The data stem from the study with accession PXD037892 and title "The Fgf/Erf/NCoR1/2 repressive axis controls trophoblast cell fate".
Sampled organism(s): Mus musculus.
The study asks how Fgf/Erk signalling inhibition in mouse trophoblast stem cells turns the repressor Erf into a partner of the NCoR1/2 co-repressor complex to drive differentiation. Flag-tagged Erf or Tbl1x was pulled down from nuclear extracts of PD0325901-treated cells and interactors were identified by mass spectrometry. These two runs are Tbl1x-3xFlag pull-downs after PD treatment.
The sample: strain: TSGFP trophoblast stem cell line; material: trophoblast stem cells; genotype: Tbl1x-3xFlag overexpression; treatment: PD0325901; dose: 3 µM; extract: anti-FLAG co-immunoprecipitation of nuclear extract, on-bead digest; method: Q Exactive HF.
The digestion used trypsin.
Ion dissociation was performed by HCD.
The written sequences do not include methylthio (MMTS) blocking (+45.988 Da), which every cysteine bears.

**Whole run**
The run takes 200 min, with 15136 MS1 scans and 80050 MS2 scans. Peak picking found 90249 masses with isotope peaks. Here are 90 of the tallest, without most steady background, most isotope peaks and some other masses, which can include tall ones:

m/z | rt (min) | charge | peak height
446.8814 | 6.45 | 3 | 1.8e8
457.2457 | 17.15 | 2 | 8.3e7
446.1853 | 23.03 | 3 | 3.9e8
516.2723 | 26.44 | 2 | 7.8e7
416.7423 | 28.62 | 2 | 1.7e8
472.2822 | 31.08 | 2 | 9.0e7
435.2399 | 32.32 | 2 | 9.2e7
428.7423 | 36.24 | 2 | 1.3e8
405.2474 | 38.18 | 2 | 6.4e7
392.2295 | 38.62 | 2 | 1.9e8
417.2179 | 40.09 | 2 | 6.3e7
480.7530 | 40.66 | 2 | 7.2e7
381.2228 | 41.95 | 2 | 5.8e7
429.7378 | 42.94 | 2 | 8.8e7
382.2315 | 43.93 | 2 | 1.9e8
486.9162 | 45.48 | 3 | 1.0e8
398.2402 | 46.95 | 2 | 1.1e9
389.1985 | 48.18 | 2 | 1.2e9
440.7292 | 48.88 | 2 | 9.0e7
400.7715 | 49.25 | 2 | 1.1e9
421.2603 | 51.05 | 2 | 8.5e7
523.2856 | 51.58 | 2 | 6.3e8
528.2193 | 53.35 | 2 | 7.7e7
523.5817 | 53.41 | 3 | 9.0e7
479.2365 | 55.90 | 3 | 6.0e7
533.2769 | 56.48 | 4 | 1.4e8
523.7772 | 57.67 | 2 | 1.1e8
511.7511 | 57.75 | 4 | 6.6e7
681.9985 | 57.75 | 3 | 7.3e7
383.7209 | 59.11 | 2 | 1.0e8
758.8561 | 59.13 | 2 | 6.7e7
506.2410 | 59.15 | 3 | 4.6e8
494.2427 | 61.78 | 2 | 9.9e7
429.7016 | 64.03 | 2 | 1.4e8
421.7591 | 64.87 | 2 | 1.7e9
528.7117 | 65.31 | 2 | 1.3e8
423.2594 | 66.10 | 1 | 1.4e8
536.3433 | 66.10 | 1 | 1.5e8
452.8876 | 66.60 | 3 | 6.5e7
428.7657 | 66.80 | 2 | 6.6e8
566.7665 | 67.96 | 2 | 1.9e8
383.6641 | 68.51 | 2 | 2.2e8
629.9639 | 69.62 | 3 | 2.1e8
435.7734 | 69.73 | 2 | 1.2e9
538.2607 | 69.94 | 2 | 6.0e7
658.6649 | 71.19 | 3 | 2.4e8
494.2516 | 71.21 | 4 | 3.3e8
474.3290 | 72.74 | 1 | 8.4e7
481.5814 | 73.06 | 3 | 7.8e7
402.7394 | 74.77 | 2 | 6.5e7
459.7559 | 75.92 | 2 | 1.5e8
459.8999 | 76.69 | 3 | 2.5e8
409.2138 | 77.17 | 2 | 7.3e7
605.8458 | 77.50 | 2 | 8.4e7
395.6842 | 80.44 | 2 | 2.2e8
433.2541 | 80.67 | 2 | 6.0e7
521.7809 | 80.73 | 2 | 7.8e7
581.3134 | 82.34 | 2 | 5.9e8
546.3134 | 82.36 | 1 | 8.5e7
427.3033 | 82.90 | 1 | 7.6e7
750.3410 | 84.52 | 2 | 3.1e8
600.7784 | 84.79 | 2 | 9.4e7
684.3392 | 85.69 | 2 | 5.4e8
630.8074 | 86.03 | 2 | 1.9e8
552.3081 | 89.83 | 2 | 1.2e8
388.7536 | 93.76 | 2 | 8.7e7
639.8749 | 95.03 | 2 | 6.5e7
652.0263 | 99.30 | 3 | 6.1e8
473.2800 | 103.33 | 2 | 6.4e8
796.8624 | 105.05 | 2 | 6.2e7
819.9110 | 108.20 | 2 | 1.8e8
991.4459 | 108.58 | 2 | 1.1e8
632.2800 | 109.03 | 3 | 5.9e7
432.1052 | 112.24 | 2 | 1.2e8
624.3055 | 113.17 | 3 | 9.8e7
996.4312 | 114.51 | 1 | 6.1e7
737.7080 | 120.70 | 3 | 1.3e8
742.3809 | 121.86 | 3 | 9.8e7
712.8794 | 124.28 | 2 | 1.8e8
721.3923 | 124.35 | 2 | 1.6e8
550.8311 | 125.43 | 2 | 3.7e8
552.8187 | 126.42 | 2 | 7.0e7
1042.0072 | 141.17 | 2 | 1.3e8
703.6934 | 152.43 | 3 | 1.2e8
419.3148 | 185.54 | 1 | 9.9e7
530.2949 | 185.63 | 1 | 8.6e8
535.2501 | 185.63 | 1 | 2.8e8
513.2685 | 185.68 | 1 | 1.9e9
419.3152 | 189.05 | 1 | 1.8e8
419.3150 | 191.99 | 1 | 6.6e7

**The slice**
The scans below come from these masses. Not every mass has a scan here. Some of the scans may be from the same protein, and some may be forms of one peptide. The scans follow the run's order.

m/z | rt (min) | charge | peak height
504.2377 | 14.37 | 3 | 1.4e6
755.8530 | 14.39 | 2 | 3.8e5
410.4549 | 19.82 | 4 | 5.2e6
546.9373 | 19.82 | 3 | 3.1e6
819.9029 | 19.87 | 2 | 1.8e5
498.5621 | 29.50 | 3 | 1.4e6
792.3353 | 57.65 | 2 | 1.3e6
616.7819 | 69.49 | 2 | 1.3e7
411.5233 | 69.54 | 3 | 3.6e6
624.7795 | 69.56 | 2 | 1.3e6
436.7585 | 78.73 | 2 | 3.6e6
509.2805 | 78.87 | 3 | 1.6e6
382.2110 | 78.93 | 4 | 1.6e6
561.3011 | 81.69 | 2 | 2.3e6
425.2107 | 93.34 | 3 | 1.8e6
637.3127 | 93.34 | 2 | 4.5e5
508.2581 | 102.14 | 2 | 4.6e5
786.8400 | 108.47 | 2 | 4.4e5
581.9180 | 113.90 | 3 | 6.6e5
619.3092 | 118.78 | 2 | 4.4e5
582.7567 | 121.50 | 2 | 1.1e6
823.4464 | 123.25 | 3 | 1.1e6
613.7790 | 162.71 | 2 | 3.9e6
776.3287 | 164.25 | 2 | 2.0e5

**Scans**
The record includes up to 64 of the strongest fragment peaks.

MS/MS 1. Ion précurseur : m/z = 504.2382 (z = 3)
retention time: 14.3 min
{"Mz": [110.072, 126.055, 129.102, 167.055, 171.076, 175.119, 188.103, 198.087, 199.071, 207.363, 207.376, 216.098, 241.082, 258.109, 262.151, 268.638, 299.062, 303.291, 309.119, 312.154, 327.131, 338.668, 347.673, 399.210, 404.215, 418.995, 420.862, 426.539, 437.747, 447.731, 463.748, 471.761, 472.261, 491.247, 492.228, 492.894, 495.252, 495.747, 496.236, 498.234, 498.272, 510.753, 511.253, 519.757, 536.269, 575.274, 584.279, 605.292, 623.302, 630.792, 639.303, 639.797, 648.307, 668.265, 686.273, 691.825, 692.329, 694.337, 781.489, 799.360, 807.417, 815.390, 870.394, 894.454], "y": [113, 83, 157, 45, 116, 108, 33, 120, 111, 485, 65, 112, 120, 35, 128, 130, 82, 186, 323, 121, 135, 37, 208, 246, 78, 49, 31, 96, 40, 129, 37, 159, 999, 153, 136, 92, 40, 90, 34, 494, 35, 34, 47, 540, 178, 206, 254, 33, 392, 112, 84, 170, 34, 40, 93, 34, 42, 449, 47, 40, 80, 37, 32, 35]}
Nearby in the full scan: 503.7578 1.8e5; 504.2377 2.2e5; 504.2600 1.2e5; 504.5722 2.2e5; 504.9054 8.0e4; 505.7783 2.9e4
Proposed peptides: {"QSQEGSSLASHHSR": 0.99}
From: Transcription factor AP-2 gamma (Tfap2c, Q61312)
Labelled peaks: 175.119 y1 | 262.151 y2 | 399.210 y3 | 536.269 y4 | 268.638 y4^2 | 623.302 y5 | 312.154 y5^2 | 694.337 y6 | 347.673 y6^2 | 807.417 y7 | 404.215 y7^2 | 894.454 y8 | 447.731 y8^2 | 491.247 y9^2 | 519.757 y10^2 | 584.279 y11^2 | 648.307 y12^2 | 691.825 y13^2 | 216.098 b2 | 605.292 y5-H2O | 338.668 y6-H2O^2 | 510.753 y10-H2O^2 | 575.274 y11-H2O^2 | 639.303 y12-H2O^2 | 639.797 y12-NH3^2 | 198.087 b2-H2O | 199.071 b2-NH3 | 327.131 b3-NH3 | 686.273 b7-H2O | 799.360 b8-H2O | 870.394 b9-H2O | 188.103 a2 | 498.234 precursor-H2O^3 | 258.109 internal QE | 110.072 imm. H | 692.329 y13^2 13C

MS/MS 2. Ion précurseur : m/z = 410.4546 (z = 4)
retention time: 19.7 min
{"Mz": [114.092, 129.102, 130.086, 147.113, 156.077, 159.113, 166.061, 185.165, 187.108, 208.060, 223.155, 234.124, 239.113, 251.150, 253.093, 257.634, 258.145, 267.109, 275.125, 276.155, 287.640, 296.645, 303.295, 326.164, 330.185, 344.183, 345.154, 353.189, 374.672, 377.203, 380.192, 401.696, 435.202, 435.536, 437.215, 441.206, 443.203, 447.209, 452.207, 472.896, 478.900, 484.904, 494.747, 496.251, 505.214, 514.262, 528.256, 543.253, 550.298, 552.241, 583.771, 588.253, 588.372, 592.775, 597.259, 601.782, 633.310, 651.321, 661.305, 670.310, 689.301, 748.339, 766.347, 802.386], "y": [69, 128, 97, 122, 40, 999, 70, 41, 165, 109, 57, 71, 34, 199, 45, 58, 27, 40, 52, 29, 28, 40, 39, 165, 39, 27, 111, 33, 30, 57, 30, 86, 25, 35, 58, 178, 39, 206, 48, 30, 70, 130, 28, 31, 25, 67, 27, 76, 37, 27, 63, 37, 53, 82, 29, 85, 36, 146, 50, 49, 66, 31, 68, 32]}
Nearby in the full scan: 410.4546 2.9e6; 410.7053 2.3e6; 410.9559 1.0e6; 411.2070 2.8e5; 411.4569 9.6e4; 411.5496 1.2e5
Proposed peptides: {"DIVWEPPVEPDNTK": 0.90}
From: Inter alpha-trypsin inhibitor, heavy chain 4 (Itih4, A6X935)
Labelled peaks: 147.113 y1 | 239.113 y4^2 | 287.640 y5^2 | 802.386 y7 | 401.696 y7^2 | 514.262 b4 | 129.102 y1-H2O | 130.086 y1-NH3 | 496.251 b4-H2O

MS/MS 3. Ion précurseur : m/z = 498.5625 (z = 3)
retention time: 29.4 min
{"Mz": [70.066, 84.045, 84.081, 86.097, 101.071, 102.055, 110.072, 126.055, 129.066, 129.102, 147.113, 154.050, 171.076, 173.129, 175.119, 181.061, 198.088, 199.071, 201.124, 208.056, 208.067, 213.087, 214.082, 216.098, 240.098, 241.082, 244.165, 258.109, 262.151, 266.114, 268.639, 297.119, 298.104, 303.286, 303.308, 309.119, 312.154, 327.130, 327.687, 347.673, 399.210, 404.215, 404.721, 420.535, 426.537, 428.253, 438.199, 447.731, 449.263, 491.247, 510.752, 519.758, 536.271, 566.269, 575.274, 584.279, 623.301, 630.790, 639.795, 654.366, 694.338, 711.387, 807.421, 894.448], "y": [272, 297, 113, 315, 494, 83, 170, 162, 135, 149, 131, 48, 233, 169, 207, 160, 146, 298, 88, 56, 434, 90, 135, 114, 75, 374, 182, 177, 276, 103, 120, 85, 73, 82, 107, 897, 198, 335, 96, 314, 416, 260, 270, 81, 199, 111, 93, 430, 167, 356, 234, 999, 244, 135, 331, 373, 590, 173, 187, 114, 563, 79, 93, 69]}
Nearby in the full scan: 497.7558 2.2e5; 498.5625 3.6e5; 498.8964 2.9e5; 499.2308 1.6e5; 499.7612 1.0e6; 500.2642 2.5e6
Compared with scan 1, the neutral mass is about 17.03 Da lighter. Shared peaks include that scan's y6^2, y7, y7^2, y8, y8^2, y9^2, y10^2 and y11^2. Moved by the same mass: scan 1's b2 to 199.071.
Proposed peptides: {"[-17.0265]-QSQEGSSLASHHSR": 0.99}
From: Transcription factor AP-2 gamma (Tfap2c, Q61312)
Labelled peaks: 175.119 y1 | 262.151 y2 | 399.210 y3 | 536.271 y4 | 268.639 y4^2 | 623.301 y5 | 312.154 y5^2 | 694.338 y6 | 347.673 y6^2 | 807.421 y7 | 404.215 y7^2 | 894.448 y8 | 447.731 y8^2 | 491.247 y9^2 | 519.758 y10^2 | 584.279 y11^2 | 199.071 b2 | 327.130 b3 | 510.752 y10-H2O^2 | 575.274 y11-H2O^2 | 639.795 y12-NH3^2 | 181.061 b2-H2O | 309.119 b3-H2O | 84.045 a1 | 171.076 a2 | 173.129 internal SL-CO | 198.088 internal SQ-H2O | 201.124 internal SL | 216.098 internal SQ | 240.098 internal QE-H2O | 258.109 internal QE | 86.097 imm. L/I | 101.071 imm. Q | 102.055 imm. E | 110.072 imm. H | 404.721 y7^2 13C

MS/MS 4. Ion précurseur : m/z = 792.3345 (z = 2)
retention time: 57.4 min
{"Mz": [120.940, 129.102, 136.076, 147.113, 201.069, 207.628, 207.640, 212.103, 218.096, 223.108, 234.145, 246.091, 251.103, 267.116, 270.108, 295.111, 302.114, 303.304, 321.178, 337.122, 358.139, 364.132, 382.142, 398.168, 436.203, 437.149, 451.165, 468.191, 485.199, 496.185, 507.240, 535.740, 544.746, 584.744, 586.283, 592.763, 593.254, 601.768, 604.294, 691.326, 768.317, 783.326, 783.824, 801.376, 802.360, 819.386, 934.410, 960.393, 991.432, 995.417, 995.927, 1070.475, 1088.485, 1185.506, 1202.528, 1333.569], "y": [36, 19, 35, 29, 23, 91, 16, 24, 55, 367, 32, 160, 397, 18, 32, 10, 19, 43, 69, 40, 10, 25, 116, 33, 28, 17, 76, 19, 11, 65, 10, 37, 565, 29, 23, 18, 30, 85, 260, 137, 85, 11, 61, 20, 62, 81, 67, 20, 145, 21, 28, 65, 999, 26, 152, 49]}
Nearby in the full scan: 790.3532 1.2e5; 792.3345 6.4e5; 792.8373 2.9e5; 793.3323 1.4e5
Proposed peptides: {"SYMNPGDQSPADSSK": 0.99}
From: Transcription factor AP-2 gamma (Tfap2c, Q61312)
Labelled peaks: 147.113 y1 | 234.145 y2 | 321.178 y3 | 436.203 y4 | 507.240 y5 | 604.294 y6 | 691.326 y7 | 819.386 y8 | 934.410 y9 | 991.432 y10 | 1088.485 y11 | 544.746 y11^2 | 1202.528 y12 | 601.768 y12^2 | 1333.569 y13 | 251.103 b2 | 382.142 b3 | 496.185 b4 | 129.102 y1-H2O | 586.283 y6-H2O | 801.376 y8-H2O | 802.360 y8-NH3 | 1070.475 y11-H2O | 535.740 y11-H2O^2 | 1185.506 y12-NH3 | 592.763 y12-H2O^2 | 593.254 y12-NH3^2 | 364.132 b3-H2O | 223.108 a2 | 468.191 a4 | 783.326 precursor-H2O^2 | 783.824 precursor-NH3^2 | 212.103 internal NP | 218.096 internal MN-CO | 246.091 internal MN | 267.116 internal YM-CO | 270.108 internal PGD | 295.111 internal YM | 398.168 internal PGDQ | 485.199 internal PGDQS | 136.076 imm. Y

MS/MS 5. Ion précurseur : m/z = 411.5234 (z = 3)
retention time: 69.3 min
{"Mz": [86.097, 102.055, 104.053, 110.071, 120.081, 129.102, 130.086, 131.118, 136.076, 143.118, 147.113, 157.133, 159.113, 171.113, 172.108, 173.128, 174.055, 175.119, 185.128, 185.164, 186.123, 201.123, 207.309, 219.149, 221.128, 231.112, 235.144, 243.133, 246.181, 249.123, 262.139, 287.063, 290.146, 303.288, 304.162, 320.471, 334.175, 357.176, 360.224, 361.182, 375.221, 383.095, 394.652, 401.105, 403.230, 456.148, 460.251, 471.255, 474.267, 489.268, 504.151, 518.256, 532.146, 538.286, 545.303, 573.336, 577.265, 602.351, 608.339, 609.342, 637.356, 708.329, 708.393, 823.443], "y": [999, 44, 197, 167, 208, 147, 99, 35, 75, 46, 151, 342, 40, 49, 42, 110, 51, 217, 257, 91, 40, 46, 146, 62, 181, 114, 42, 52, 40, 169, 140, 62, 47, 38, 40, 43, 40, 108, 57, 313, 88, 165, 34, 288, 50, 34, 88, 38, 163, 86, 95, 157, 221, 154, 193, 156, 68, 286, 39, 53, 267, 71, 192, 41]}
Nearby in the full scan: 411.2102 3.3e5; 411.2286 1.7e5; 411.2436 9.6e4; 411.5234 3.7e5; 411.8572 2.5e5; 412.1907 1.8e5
Proposed peptides: {"HCNMVLENVK": 0.99}
From: Small nuclear ribonucleoprotein Sm D2 (Snrpd2, P62317)
Labelled peaks: 147.113 y1 | 246.181 y2 | 360.224 y3 | 489.268 y4 | 602.351 y5 | 287.063 b2 | 401.105 b3 | 532.146 b4 | 129.102 y1-H2O | 130.086 y1-NH3 | 471.255 y4-H2O | 383.095 b3-H2O | 504.151 a4 | 357.176 internal LEN | 86.097 imm. L/I | 102.055 imm. E | 104.053 imm. M | 110.071 imm. H
Likely also present: LAVYIDK (2+, m/z 411.24): 185.128 b2 | 262.139 y2 | 375.221 y3 | 538.286 y4 | 637.356 y5 | 708.393 y6

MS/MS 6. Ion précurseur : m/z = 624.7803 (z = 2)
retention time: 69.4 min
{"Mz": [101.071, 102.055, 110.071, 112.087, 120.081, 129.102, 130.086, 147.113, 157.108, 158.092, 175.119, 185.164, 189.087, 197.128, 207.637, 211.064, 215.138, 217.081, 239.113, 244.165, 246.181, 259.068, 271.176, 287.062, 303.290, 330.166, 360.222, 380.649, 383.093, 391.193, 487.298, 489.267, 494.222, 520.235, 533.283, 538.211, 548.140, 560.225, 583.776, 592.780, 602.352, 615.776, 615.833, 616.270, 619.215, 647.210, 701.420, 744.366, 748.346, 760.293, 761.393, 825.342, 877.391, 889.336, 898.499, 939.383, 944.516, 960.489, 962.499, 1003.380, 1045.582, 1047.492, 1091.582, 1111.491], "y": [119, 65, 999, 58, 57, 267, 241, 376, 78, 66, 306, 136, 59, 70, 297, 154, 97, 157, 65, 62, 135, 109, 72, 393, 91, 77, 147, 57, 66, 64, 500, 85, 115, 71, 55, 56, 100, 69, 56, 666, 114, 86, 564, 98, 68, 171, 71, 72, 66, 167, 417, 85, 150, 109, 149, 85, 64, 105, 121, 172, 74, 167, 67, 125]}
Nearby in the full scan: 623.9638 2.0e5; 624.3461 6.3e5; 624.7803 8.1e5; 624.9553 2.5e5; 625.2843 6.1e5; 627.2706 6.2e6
Compared with scan 5, the neutral mass is about 16.00 Da heavier. Shared peaks include scan 5's b2, y1, y2, y3, y4 and y5. Shifted by that mass: scan 5's b4 to 548.140.
Proposed peptides: {"HCNM[+15.9949]VLENVK": 0.99}
From: Small nuclear ribonucleoprotein Sm D2 (Snrpd2, P62317)
Labelled peaks: 147.113 y1 | 246.181 y2 | 360.222 y3 | 489.267 y4 | 602.352 y5 | 701.420 y6 | 962.499 y8 | 1111.491 y9 | 287.062 b2 | 548.140 b4 | 647.210 b5 | 760.293 b6 | 380.649 b6^2 | 889.336 b7 | 1003.380 b8 | 129.102 y1-H2O | 130.086 y1-NH3 | 898.499 y8-CH4SO | 1047.492 y9-CH4SO | 383.093 b3-H2O | 825.342 b7-CH4SO | 939.383 b8-CH4SO | 259.068 a2 | 619.215 a5 | 592.780 precursor-CH4SO^2 | 615.776 precursor-H2O^2 | 616.270 precursor-NH3^2 | 102.055 imm. E | 110.071 imm. H
Likely also present: RFTQLDAQLR (2+, m/z 624.35): 175.119 y1 | 487.298 y4 | 533.283 b4 | 761.393 b6 | 944.516 y8 | 960.489 b8 | 1091.582 y9

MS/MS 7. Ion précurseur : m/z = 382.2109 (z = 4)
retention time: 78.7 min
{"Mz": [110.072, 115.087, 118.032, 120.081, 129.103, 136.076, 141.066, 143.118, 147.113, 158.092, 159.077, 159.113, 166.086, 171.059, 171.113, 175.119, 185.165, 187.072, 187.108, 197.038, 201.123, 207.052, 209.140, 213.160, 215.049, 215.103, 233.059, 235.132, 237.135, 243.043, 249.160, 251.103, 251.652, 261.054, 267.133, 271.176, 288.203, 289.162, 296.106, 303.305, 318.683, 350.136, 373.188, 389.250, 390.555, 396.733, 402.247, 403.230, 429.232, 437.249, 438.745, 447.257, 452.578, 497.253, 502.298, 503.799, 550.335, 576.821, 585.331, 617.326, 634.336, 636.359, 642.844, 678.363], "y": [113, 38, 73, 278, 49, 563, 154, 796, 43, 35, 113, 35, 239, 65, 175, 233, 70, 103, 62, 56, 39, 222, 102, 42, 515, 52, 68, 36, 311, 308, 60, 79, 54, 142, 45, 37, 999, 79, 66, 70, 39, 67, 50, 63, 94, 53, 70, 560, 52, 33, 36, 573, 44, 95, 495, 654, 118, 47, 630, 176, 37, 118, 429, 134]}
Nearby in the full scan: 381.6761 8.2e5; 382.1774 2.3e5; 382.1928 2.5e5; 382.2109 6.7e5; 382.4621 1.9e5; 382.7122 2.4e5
Proposed peptides: {"AVADYLTRPHLGGR": 0.99}
From: Transcription factor AP-2 gamma (Tfap2c, Q61312)
Labelled peaks: 175.119 y1 | 289.162 y3 | 402.247 y4 | 636.359 y6 | 318.683 y6^2 | 396.733 y7^2 | 447.257 y8^2 | 503.799 y9^2 | 585.331 y10^2 | 390.555 y10^3 | 642.844 y11^2 | 678.363 y12^2 | 452.578 y12^3 | 171.113 b2 | 158.092 y1-NH3 | 438.745 y8-NH3^2 | 576.821 y10-NH3^2 | 634.336 y11-NH3^2 | 143.118 a2 | 159.077 internal AD-CO | 187.072 internal AD | 350.136 internal ADY | 110.072 imm. H | 136.076 imm. Y

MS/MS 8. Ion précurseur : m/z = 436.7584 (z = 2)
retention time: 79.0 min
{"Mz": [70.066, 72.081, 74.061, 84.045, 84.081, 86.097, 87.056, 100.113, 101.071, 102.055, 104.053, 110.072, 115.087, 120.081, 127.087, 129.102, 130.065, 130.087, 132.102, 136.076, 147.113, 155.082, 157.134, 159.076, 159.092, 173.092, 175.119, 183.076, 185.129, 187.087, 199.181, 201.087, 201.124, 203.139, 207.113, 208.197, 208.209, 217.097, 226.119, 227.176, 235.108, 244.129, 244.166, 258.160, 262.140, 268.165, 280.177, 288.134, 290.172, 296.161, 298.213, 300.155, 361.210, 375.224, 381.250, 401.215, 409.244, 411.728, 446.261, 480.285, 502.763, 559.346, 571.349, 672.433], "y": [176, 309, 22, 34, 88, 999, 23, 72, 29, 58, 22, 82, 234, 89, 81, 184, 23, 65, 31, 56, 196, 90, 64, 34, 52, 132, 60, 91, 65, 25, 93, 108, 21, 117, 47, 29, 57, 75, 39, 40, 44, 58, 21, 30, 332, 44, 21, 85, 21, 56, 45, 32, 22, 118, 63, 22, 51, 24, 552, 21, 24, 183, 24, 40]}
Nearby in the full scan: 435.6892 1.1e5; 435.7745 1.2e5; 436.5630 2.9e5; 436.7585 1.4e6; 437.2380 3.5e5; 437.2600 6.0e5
Proposed peptides: {"EALIAIDK": 0.99}
From: Transcription factor AP-2 gamma (Tfap2c, Q61312)
Labelled peaks: 147.113 y1 | 262.140 y2 | 375.224 y3 | 446.261 y4 | 559.346 y5 | 280.177 y5^2 | 672.433 y6 | 201.087 b2 | 129.102 y1-H2O | 130.087 y1-NH3 | 244.129 y2-H2O | 183.076 b2-H2O | 296.161 b3-H2O | 409.244 b4-H2O | 480.285 b5-H2O | 102.055 a1 | 173.092 a2 | 157.134 internal AL-CO | 185.129 internal AL | 199.181 internal LI-CO | 227.176 internal LI | 298.213 internal ALI | 300.155 internal AID | 84.045 imm. E-H2O | 84.081 imm. K-NH3 | 86.097 imm. L/I

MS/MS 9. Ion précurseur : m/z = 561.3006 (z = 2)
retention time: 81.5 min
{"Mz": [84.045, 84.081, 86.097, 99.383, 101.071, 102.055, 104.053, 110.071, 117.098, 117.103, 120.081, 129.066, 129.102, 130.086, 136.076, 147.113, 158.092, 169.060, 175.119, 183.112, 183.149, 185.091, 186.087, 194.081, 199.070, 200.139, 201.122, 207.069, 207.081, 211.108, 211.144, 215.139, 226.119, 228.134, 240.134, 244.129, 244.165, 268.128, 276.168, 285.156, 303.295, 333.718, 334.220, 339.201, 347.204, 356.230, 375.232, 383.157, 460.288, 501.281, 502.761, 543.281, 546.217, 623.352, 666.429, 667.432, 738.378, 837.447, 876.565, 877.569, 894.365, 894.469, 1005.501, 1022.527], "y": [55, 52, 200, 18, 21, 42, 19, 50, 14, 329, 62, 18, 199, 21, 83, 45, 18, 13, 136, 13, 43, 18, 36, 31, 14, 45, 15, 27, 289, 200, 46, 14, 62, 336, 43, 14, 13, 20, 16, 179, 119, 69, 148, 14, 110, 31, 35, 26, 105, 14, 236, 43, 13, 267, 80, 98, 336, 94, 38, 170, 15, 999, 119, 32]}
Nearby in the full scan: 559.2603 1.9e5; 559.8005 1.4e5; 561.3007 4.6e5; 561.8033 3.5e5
Proposed peptides: {"VQGVDYLATR": 0.99}
From: Inter alpha-trypsin inhibitor, heavy chain 4 (Itih4, A6X935)
Labelled peaks: 175.119 y1 | 276.168 y2 | 347.204 y3 | 460.288 y4 | 623.352 y5 | 738.378 y6 | 837.447 y7 | 894.469 y8 | 1022.527 y9 | 228.134 b2 | 285.156 b3 | 158.092 y1-NH3 | 1005.501 y9-NH3 | 502.761 y9-H2O^2 | 211.108 b2-NH3 | 268.128 b3-NH3 | 200.139 a2 | 186.087 internal QG | 84.045 imm. Q-NH3 | 86.097 imm. L/I | 101.071 imm. Q | 136.076 imm. Y

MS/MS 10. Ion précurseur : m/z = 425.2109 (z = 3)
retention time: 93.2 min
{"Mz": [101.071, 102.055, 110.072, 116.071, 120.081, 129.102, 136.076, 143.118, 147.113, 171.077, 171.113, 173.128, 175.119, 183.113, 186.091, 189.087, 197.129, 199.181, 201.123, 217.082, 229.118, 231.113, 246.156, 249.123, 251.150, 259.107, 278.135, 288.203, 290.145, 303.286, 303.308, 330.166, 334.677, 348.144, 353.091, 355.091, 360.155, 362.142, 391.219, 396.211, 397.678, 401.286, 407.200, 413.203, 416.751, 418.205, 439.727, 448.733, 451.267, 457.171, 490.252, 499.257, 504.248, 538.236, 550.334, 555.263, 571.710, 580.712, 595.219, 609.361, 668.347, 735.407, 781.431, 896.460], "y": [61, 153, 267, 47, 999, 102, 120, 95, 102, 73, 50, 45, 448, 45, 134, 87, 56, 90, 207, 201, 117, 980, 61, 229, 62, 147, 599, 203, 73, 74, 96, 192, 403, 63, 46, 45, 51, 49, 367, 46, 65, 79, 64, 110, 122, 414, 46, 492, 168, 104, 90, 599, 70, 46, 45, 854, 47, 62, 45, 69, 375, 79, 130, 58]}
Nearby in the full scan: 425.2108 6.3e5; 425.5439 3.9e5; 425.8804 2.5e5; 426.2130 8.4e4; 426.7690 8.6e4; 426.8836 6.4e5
Proposed peptides: {"EFTDLLHQDR": 0.99}
From: Transcription factor AP-2 gamma (Tfap2c, Q61312)
Labelled peaks: 175.119 y1 | 290.145 y2 | 418.205 y3 | 555.263 y4 | 278.135 y4^2 | 668.347 y5 | 334.677 y5^2 | 781.431 y6 | 391.219 y6^2 | 896.460 y7 | 448.733 y7^2 | 499.257 y8^2 | 538.236 y4-NH3 | 439.727 y7-H2O^2 | 490.252 y8-H2O^2 | 259.107 b2-H2O | 360.155 b3-H2O | 102.055 a1 | 249.123 a2 | 189.087 internal TD-CO | 201.123 internal DL-CO | 217.082 internal TD | 229.118 internal DL | 251.150 internal LH | 330.166 internal TDL | 101.071 imm. Q | 110.072 imm. H | 120.081 imm. F

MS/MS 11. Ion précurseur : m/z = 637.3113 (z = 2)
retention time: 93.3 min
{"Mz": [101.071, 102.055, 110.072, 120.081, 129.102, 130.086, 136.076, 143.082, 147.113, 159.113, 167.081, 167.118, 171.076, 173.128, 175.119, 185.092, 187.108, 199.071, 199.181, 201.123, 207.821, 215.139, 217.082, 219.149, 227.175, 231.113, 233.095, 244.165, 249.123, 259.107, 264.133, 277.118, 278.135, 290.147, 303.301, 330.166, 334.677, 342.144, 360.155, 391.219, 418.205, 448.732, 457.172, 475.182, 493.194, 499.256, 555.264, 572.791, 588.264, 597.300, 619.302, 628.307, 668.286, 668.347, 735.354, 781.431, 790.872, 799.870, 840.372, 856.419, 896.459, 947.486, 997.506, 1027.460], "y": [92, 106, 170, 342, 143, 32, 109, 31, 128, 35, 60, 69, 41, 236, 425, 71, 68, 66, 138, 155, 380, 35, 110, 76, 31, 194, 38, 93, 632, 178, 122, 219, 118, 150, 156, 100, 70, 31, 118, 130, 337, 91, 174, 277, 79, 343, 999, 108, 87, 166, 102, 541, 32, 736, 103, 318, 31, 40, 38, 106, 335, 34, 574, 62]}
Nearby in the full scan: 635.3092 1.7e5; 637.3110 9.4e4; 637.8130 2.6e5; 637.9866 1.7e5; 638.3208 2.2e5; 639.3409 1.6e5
Same neutral mass as scan 10, at another charge and at about the same time. Shared peaks include that scan's y4, y5, y5^2, y6, y6^2, y7, y7^2 and y8^2.
Proposed peptides: {"EFTDLLHQDR": 0.99}
From: Transcription factor AP-2 gamma (Tfap2c, Q61312)
Labelled peaks: 175.119 y1 | 290.147 y2 | 418.205 y3 | 555.264 y4 | 668.347 y5 | 334.677 y5^2 | 781.431 y6 | 391.219 y6^2 | 896.459 y7 | 448.732 y7^2 | 997.506 y8 | 499.256 y8^2 | 572.791 y9^2 | 277.118 b2 | 493.194 b4 | 856.419 b7 | 259.107 b2-H2O | 360.155 b3-H2O | 475.182 b4-H2O | 588.264 b5-H2O | 102.055 a1 | 249.123 a2 | 628.307 precursor-H2O^2 | 199.071 internal TD-H2O | 199.181 internal LL-CO | 217.082 internal TD | 227.175 internal LL | 330.166 internal TDL | 101.071 imm. Q | 110.072 imm. H | 120.081 imm. F

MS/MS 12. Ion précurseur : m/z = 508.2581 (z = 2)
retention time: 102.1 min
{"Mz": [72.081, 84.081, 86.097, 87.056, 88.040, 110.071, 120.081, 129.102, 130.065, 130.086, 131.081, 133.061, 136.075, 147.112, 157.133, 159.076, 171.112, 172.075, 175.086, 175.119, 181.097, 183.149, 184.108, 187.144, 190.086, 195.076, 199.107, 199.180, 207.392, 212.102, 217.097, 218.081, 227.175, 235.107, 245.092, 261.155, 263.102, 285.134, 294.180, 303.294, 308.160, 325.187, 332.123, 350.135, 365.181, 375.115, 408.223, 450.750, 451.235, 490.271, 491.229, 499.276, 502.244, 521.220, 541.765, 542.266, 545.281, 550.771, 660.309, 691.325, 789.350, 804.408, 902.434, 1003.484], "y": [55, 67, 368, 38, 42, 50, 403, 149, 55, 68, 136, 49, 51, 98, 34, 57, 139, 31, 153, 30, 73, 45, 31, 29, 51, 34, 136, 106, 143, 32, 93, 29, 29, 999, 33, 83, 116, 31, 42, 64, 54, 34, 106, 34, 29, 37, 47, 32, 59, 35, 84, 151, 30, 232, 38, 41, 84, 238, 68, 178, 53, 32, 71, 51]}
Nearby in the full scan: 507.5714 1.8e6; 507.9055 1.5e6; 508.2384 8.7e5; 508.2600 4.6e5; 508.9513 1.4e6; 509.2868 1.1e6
Proposed peptides: {"NPLGLPCQK": 0.99}
From: Transcription factor AP-2 gamma (Tfap2c, Q61312)
Labelled peaks: 147.112 y1 | 521.220 y4 | 691.325 y6 | 804.408 y7 | 451.235 y8^2 | 212.102 b2 | 325.187 b3 | 129.102 y1-H2O | 130.086 y1-NH3 | 195.076 b2-NH3 | 308.160 b3-NH3 | 365.181 b4-NH3 | 87.056 a1 | 184.108 a2 | 375.115 internal PCQ | 84.081 imm. K-NH3 | 86.097 imm. L/I
Likely also present: DFSAPTLEDHFNK (3+, m/z 507.57): 261.155 y2 | 263.102 b2 | 350.135 b3 | 408.223 y3 | 545.281 y4 | 660.309 y5 | 789.350 y6 | 902.434 y7 | 1003.484 y8

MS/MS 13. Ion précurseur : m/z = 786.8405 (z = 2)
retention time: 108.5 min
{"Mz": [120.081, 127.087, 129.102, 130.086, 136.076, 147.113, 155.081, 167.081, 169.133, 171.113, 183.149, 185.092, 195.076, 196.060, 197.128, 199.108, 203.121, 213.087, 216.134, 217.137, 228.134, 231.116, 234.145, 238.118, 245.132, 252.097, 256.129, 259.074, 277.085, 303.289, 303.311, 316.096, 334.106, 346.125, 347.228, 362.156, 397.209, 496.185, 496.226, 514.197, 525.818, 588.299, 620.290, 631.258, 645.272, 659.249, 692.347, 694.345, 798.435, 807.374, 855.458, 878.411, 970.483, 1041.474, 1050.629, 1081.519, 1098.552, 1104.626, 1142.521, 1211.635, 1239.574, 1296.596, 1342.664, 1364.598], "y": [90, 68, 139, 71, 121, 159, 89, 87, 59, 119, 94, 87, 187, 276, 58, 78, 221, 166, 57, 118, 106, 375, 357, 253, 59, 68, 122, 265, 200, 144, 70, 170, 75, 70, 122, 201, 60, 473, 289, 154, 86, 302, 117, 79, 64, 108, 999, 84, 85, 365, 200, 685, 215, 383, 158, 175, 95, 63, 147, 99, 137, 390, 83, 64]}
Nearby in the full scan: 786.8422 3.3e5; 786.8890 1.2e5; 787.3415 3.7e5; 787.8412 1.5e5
Proposed peptides: {"EM[+15.9949]GPTYADPVCLSK": 0.99}
From: Ceruloplasmin (Cp, Q61147)
Labelled peaks: 147.113 y1 | 234.145 y2 | 347.228 y3 | 496.226 y4 | 692.347 y6 | 807.374 y7 | 878.411 y8 | 1041.474 y9 | 1142.521 y10 | 1239.574 y11 | 620.290 y11^2 | 1296.596 y12 | 277.085 b2 | 334.106 b3 | 129.102 y1-H2O | 130.086 y1-NH3 | 216.134 y2-H2O | 213.087 b2-CH4SO | 259.074 b2-H2O | 316.096 b3-H2O | 514.197 b5-H2O | 127.087 internal GP-CO | 155.081 internal GP | 169.133 internal PV-CO | 171.113 internal PT-CO | 197.128 internal PV | 199.108 internal PT | 238.118 internal GPT-H2O | 256.129 internal GPT | 346.125 internal PVC | 362.156 internal VCL | 136.076 imm. Y

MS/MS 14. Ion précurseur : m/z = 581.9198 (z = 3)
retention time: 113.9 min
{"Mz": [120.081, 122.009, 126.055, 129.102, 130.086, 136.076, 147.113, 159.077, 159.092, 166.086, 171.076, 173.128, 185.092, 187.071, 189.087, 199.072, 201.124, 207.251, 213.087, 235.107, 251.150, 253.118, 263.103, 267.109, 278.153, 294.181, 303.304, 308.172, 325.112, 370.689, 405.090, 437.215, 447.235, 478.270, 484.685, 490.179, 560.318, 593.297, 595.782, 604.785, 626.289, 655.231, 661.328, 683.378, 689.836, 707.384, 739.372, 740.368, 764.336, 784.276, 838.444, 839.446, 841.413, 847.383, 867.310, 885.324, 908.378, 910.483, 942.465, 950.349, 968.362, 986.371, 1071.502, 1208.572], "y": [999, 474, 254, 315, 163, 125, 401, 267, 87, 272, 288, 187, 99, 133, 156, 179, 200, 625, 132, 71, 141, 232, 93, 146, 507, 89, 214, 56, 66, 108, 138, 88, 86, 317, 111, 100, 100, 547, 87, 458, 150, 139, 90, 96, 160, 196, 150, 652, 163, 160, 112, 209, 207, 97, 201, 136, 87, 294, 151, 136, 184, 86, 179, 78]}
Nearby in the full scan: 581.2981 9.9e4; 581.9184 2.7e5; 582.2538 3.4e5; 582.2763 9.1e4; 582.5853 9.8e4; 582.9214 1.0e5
Proposed peptides: not identified

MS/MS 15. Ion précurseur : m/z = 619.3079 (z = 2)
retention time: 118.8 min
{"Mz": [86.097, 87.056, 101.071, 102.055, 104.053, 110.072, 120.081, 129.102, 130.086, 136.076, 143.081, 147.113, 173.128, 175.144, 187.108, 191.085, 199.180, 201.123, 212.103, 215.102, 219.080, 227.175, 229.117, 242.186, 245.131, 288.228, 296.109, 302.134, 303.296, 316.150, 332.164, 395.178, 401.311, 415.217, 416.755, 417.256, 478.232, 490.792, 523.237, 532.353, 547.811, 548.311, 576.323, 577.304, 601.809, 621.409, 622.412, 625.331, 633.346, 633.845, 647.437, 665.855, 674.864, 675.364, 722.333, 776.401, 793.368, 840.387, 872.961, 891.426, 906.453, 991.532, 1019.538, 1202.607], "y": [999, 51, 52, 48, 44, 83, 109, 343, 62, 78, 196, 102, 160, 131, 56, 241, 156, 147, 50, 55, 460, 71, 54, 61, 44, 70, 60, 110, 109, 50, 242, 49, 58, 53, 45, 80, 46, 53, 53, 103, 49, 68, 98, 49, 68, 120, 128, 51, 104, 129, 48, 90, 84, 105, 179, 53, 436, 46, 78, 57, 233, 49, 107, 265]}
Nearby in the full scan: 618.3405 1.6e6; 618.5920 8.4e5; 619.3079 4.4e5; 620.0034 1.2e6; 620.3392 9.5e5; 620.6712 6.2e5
Proposed peptides: {"SMLLAAQQVCK": 0.99}
From: Transcription factor AP-2 gamma (Tfap2c, Q61312)
Labelled peaks: 147.113 y1 | 296.109 y2 | 395.178 y3 | 523.237 y4 | 722.333 y6 | 793.368 y7 | 906.453 y8 | 1019.538 y9 | 219.080 b2 | 332.164 b3 | 129.102 y1-H2O | 130.086 y1-NH3 | 191.085 a2 | 143.081 internal AA | 199.180 internal LL-CO | 227.175 internal LL | 245.131 internal ML | 86.097 imm. L/I | 101.071 imm. Q | 104.053 imm. M
Likely also present: LSDVLKPLTDAQVEAMK (3+, m/z 620.00): 201.123 b2 | 316.150 b3 | 415.217 b4 | 478.232 y4 | 577.304 y5 | 776.401 y7 | 891.426 y8 | 1202.607 y11

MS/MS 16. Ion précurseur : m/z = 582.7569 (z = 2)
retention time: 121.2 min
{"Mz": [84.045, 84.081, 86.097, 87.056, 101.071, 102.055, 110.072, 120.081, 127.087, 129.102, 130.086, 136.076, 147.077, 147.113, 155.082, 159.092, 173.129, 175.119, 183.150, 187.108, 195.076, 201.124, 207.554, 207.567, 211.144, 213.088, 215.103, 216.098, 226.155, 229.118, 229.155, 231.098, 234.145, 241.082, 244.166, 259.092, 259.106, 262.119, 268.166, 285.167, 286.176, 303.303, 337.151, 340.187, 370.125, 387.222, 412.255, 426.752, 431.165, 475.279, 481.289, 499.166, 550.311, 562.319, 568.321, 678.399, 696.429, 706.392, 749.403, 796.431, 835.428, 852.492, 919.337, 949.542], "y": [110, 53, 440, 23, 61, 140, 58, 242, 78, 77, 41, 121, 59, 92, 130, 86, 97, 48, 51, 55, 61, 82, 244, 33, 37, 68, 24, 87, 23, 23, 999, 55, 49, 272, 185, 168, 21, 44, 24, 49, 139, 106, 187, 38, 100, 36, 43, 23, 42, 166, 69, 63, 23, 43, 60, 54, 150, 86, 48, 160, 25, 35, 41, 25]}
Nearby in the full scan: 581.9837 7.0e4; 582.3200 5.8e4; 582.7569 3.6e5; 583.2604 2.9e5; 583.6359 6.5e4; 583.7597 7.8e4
Proposed peptides: {"EEEEFNTGPL": 0.80}
From: Small nuclear ribonucleoprotein Sm D2 (Snrpd2, P62317), if the peptide is right
Labelled peaks: 229.155 y2 | 286.176 y3 | 387.222 y4 | 259.092 b2 | 211.144 y2-H2O | 268.166 y3-H2O | 241.082 b2-H2O | 370.125 b3-H2O | 499.166 b4-H2O | 919.337 b8-NH3 | 102.055 a1 | 231.098 a2 | 127.087 internal GP-CO | 155.082 internal GP | 216.098 internal NT | 262.119 internal FN | 84.045 imm. E-H2O | 86.097 imm. L/I | 87.056 imm. N | 120.081 imm. F

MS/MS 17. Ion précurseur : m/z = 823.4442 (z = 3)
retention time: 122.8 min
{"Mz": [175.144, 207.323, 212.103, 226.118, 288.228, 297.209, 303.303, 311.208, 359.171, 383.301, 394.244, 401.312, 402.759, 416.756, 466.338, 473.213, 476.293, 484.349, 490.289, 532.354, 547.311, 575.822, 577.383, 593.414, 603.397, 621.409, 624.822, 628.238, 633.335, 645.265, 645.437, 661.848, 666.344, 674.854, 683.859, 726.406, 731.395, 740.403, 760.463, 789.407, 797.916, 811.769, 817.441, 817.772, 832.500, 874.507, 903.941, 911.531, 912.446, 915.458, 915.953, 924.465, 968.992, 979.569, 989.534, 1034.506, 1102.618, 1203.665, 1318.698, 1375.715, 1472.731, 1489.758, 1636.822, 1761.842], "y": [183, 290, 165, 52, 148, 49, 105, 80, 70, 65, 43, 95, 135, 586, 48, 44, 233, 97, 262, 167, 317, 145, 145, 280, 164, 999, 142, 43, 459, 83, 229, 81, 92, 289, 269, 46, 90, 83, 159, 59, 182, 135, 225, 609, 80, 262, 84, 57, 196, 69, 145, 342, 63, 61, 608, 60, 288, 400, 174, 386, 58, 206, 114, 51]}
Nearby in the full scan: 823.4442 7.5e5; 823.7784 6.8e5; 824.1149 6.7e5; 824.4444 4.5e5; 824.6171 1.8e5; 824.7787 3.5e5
Proposed peptides: unknown

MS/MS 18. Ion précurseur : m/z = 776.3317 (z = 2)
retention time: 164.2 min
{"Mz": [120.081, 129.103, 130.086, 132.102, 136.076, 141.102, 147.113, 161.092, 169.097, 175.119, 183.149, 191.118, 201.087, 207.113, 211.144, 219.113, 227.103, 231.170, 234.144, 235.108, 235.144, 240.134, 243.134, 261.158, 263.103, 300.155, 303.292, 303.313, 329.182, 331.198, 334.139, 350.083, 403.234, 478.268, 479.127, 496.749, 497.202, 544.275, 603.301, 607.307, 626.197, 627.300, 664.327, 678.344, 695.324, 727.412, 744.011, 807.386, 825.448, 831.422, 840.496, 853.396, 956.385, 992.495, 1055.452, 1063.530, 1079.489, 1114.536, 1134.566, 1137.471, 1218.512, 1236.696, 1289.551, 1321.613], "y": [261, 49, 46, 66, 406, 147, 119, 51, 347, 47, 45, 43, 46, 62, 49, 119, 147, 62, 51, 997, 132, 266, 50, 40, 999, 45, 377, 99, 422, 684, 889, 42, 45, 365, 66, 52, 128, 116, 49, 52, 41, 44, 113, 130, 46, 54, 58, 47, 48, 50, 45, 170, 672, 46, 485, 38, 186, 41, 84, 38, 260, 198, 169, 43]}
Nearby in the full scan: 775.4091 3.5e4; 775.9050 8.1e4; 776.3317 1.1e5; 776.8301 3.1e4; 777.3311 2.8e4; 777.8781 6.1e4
Proposed peptides: {"DFAYVCEAEFPSK": 0.99}
From: Transcription factor AP-2 gamma (Tfap2c, Q61312)
Labelled peaks: 147.113 y1 | 234.144 y2 | 331.198 y3 | 478.268 y4 | 607.307 y5 | 678.344 y6 | 807.386 y7 | 956.385 y8 | 1055.452 y9 | 1218.512 y10 | 1289.551 y11 | 263.103 b2 | 334.139 b3 | 497.202 b4 | 129.103 y1-H2O | 130.086 y1-NH3 | 235.108 a2 | 191.118 internal FA-CO | 201.087 internal EA | 219.113 internal FA | 350.083 internal CEA | 479.127 internal CEAE | 120.081 imm. F | 136.076 imm. Y

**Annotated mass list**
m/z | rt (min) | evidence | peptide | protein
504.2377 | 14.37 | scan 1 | QSQEGSSLASHHSR | Tfap2c
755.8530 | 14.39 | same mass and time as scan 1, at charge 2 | QSQEGSSLASHHSR | Tfap2c
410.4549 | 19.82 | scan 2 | DIVWEPPVEPDNTK | Itih4
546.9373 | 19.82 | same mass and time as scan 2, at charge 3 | DIVWEPPVEPDNTK | Itih4
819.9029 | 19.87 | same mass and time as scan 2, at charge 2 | DIVWEPPVEPDNTK | Itih4
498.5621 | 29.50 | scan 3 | [-17.0265]-QSQEGSSLASHHSR | Tfap2c
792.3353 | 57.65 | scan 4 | SYMNPGDQSPADSSK | Tfap2c
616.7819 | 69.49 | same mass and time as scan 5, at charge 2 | HCNMVLENVK | Snrpd2
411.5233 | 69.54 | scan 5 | HCNMVLENVK | Snrpd2
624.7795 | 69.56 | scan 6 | HCNM[+15.9949]VLENVK | Snrpd2
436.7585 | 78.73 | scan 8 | EALIAIDK | Tfap2c
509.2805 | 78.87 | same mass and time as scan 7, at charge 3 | AVADYLTRPHLGGR | Tfap2c
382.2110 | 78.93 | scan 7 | AVADYLTRPHLGGR | Tfap2c
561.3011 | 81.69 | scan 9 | VQGVDYLATR | Itih4
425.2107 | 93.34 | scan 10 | EFTDLLHQDR | Tfap2c
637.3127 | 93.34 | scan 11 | EFTDLLHQDR | Tfap2c
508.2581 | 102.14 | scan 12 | NPLGLPCQK | Tfap2c
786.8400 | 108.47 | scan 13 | EM[+15.9949]GPTYADPVCLSK | Cp
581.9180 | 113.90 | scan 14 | not assigned | -
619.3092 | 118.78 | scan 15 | SMLLAAQQVCK | Tfap2c
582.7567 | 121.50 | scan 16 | EEEEFNTGPL (uncertain) | Snrpd2, if the peptide is right
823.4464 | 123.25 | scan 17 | not assigned | -
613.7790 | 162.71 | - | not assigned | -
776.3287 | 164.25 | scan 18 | DFAYVCEAEFPSK | Tfap2c

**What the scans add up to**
- Scans 1, 3, 4, 7, 8, 10, 11, 12, 15 and 18: 8 peptides of Transcription factor AP-2 gamma (Tfap2c, Q61312). These scans cover residues 107-120, 202-210, 315-341, 349-369 and 417-439 of its 449 residues.
- Scans 2 and 9: 2 peptides of Inter alpha-trypsin inhibitor, heavy chain 4 (Itih4, A6X935). These scans cover residues 893-906 and 911-920 of its 942 residues.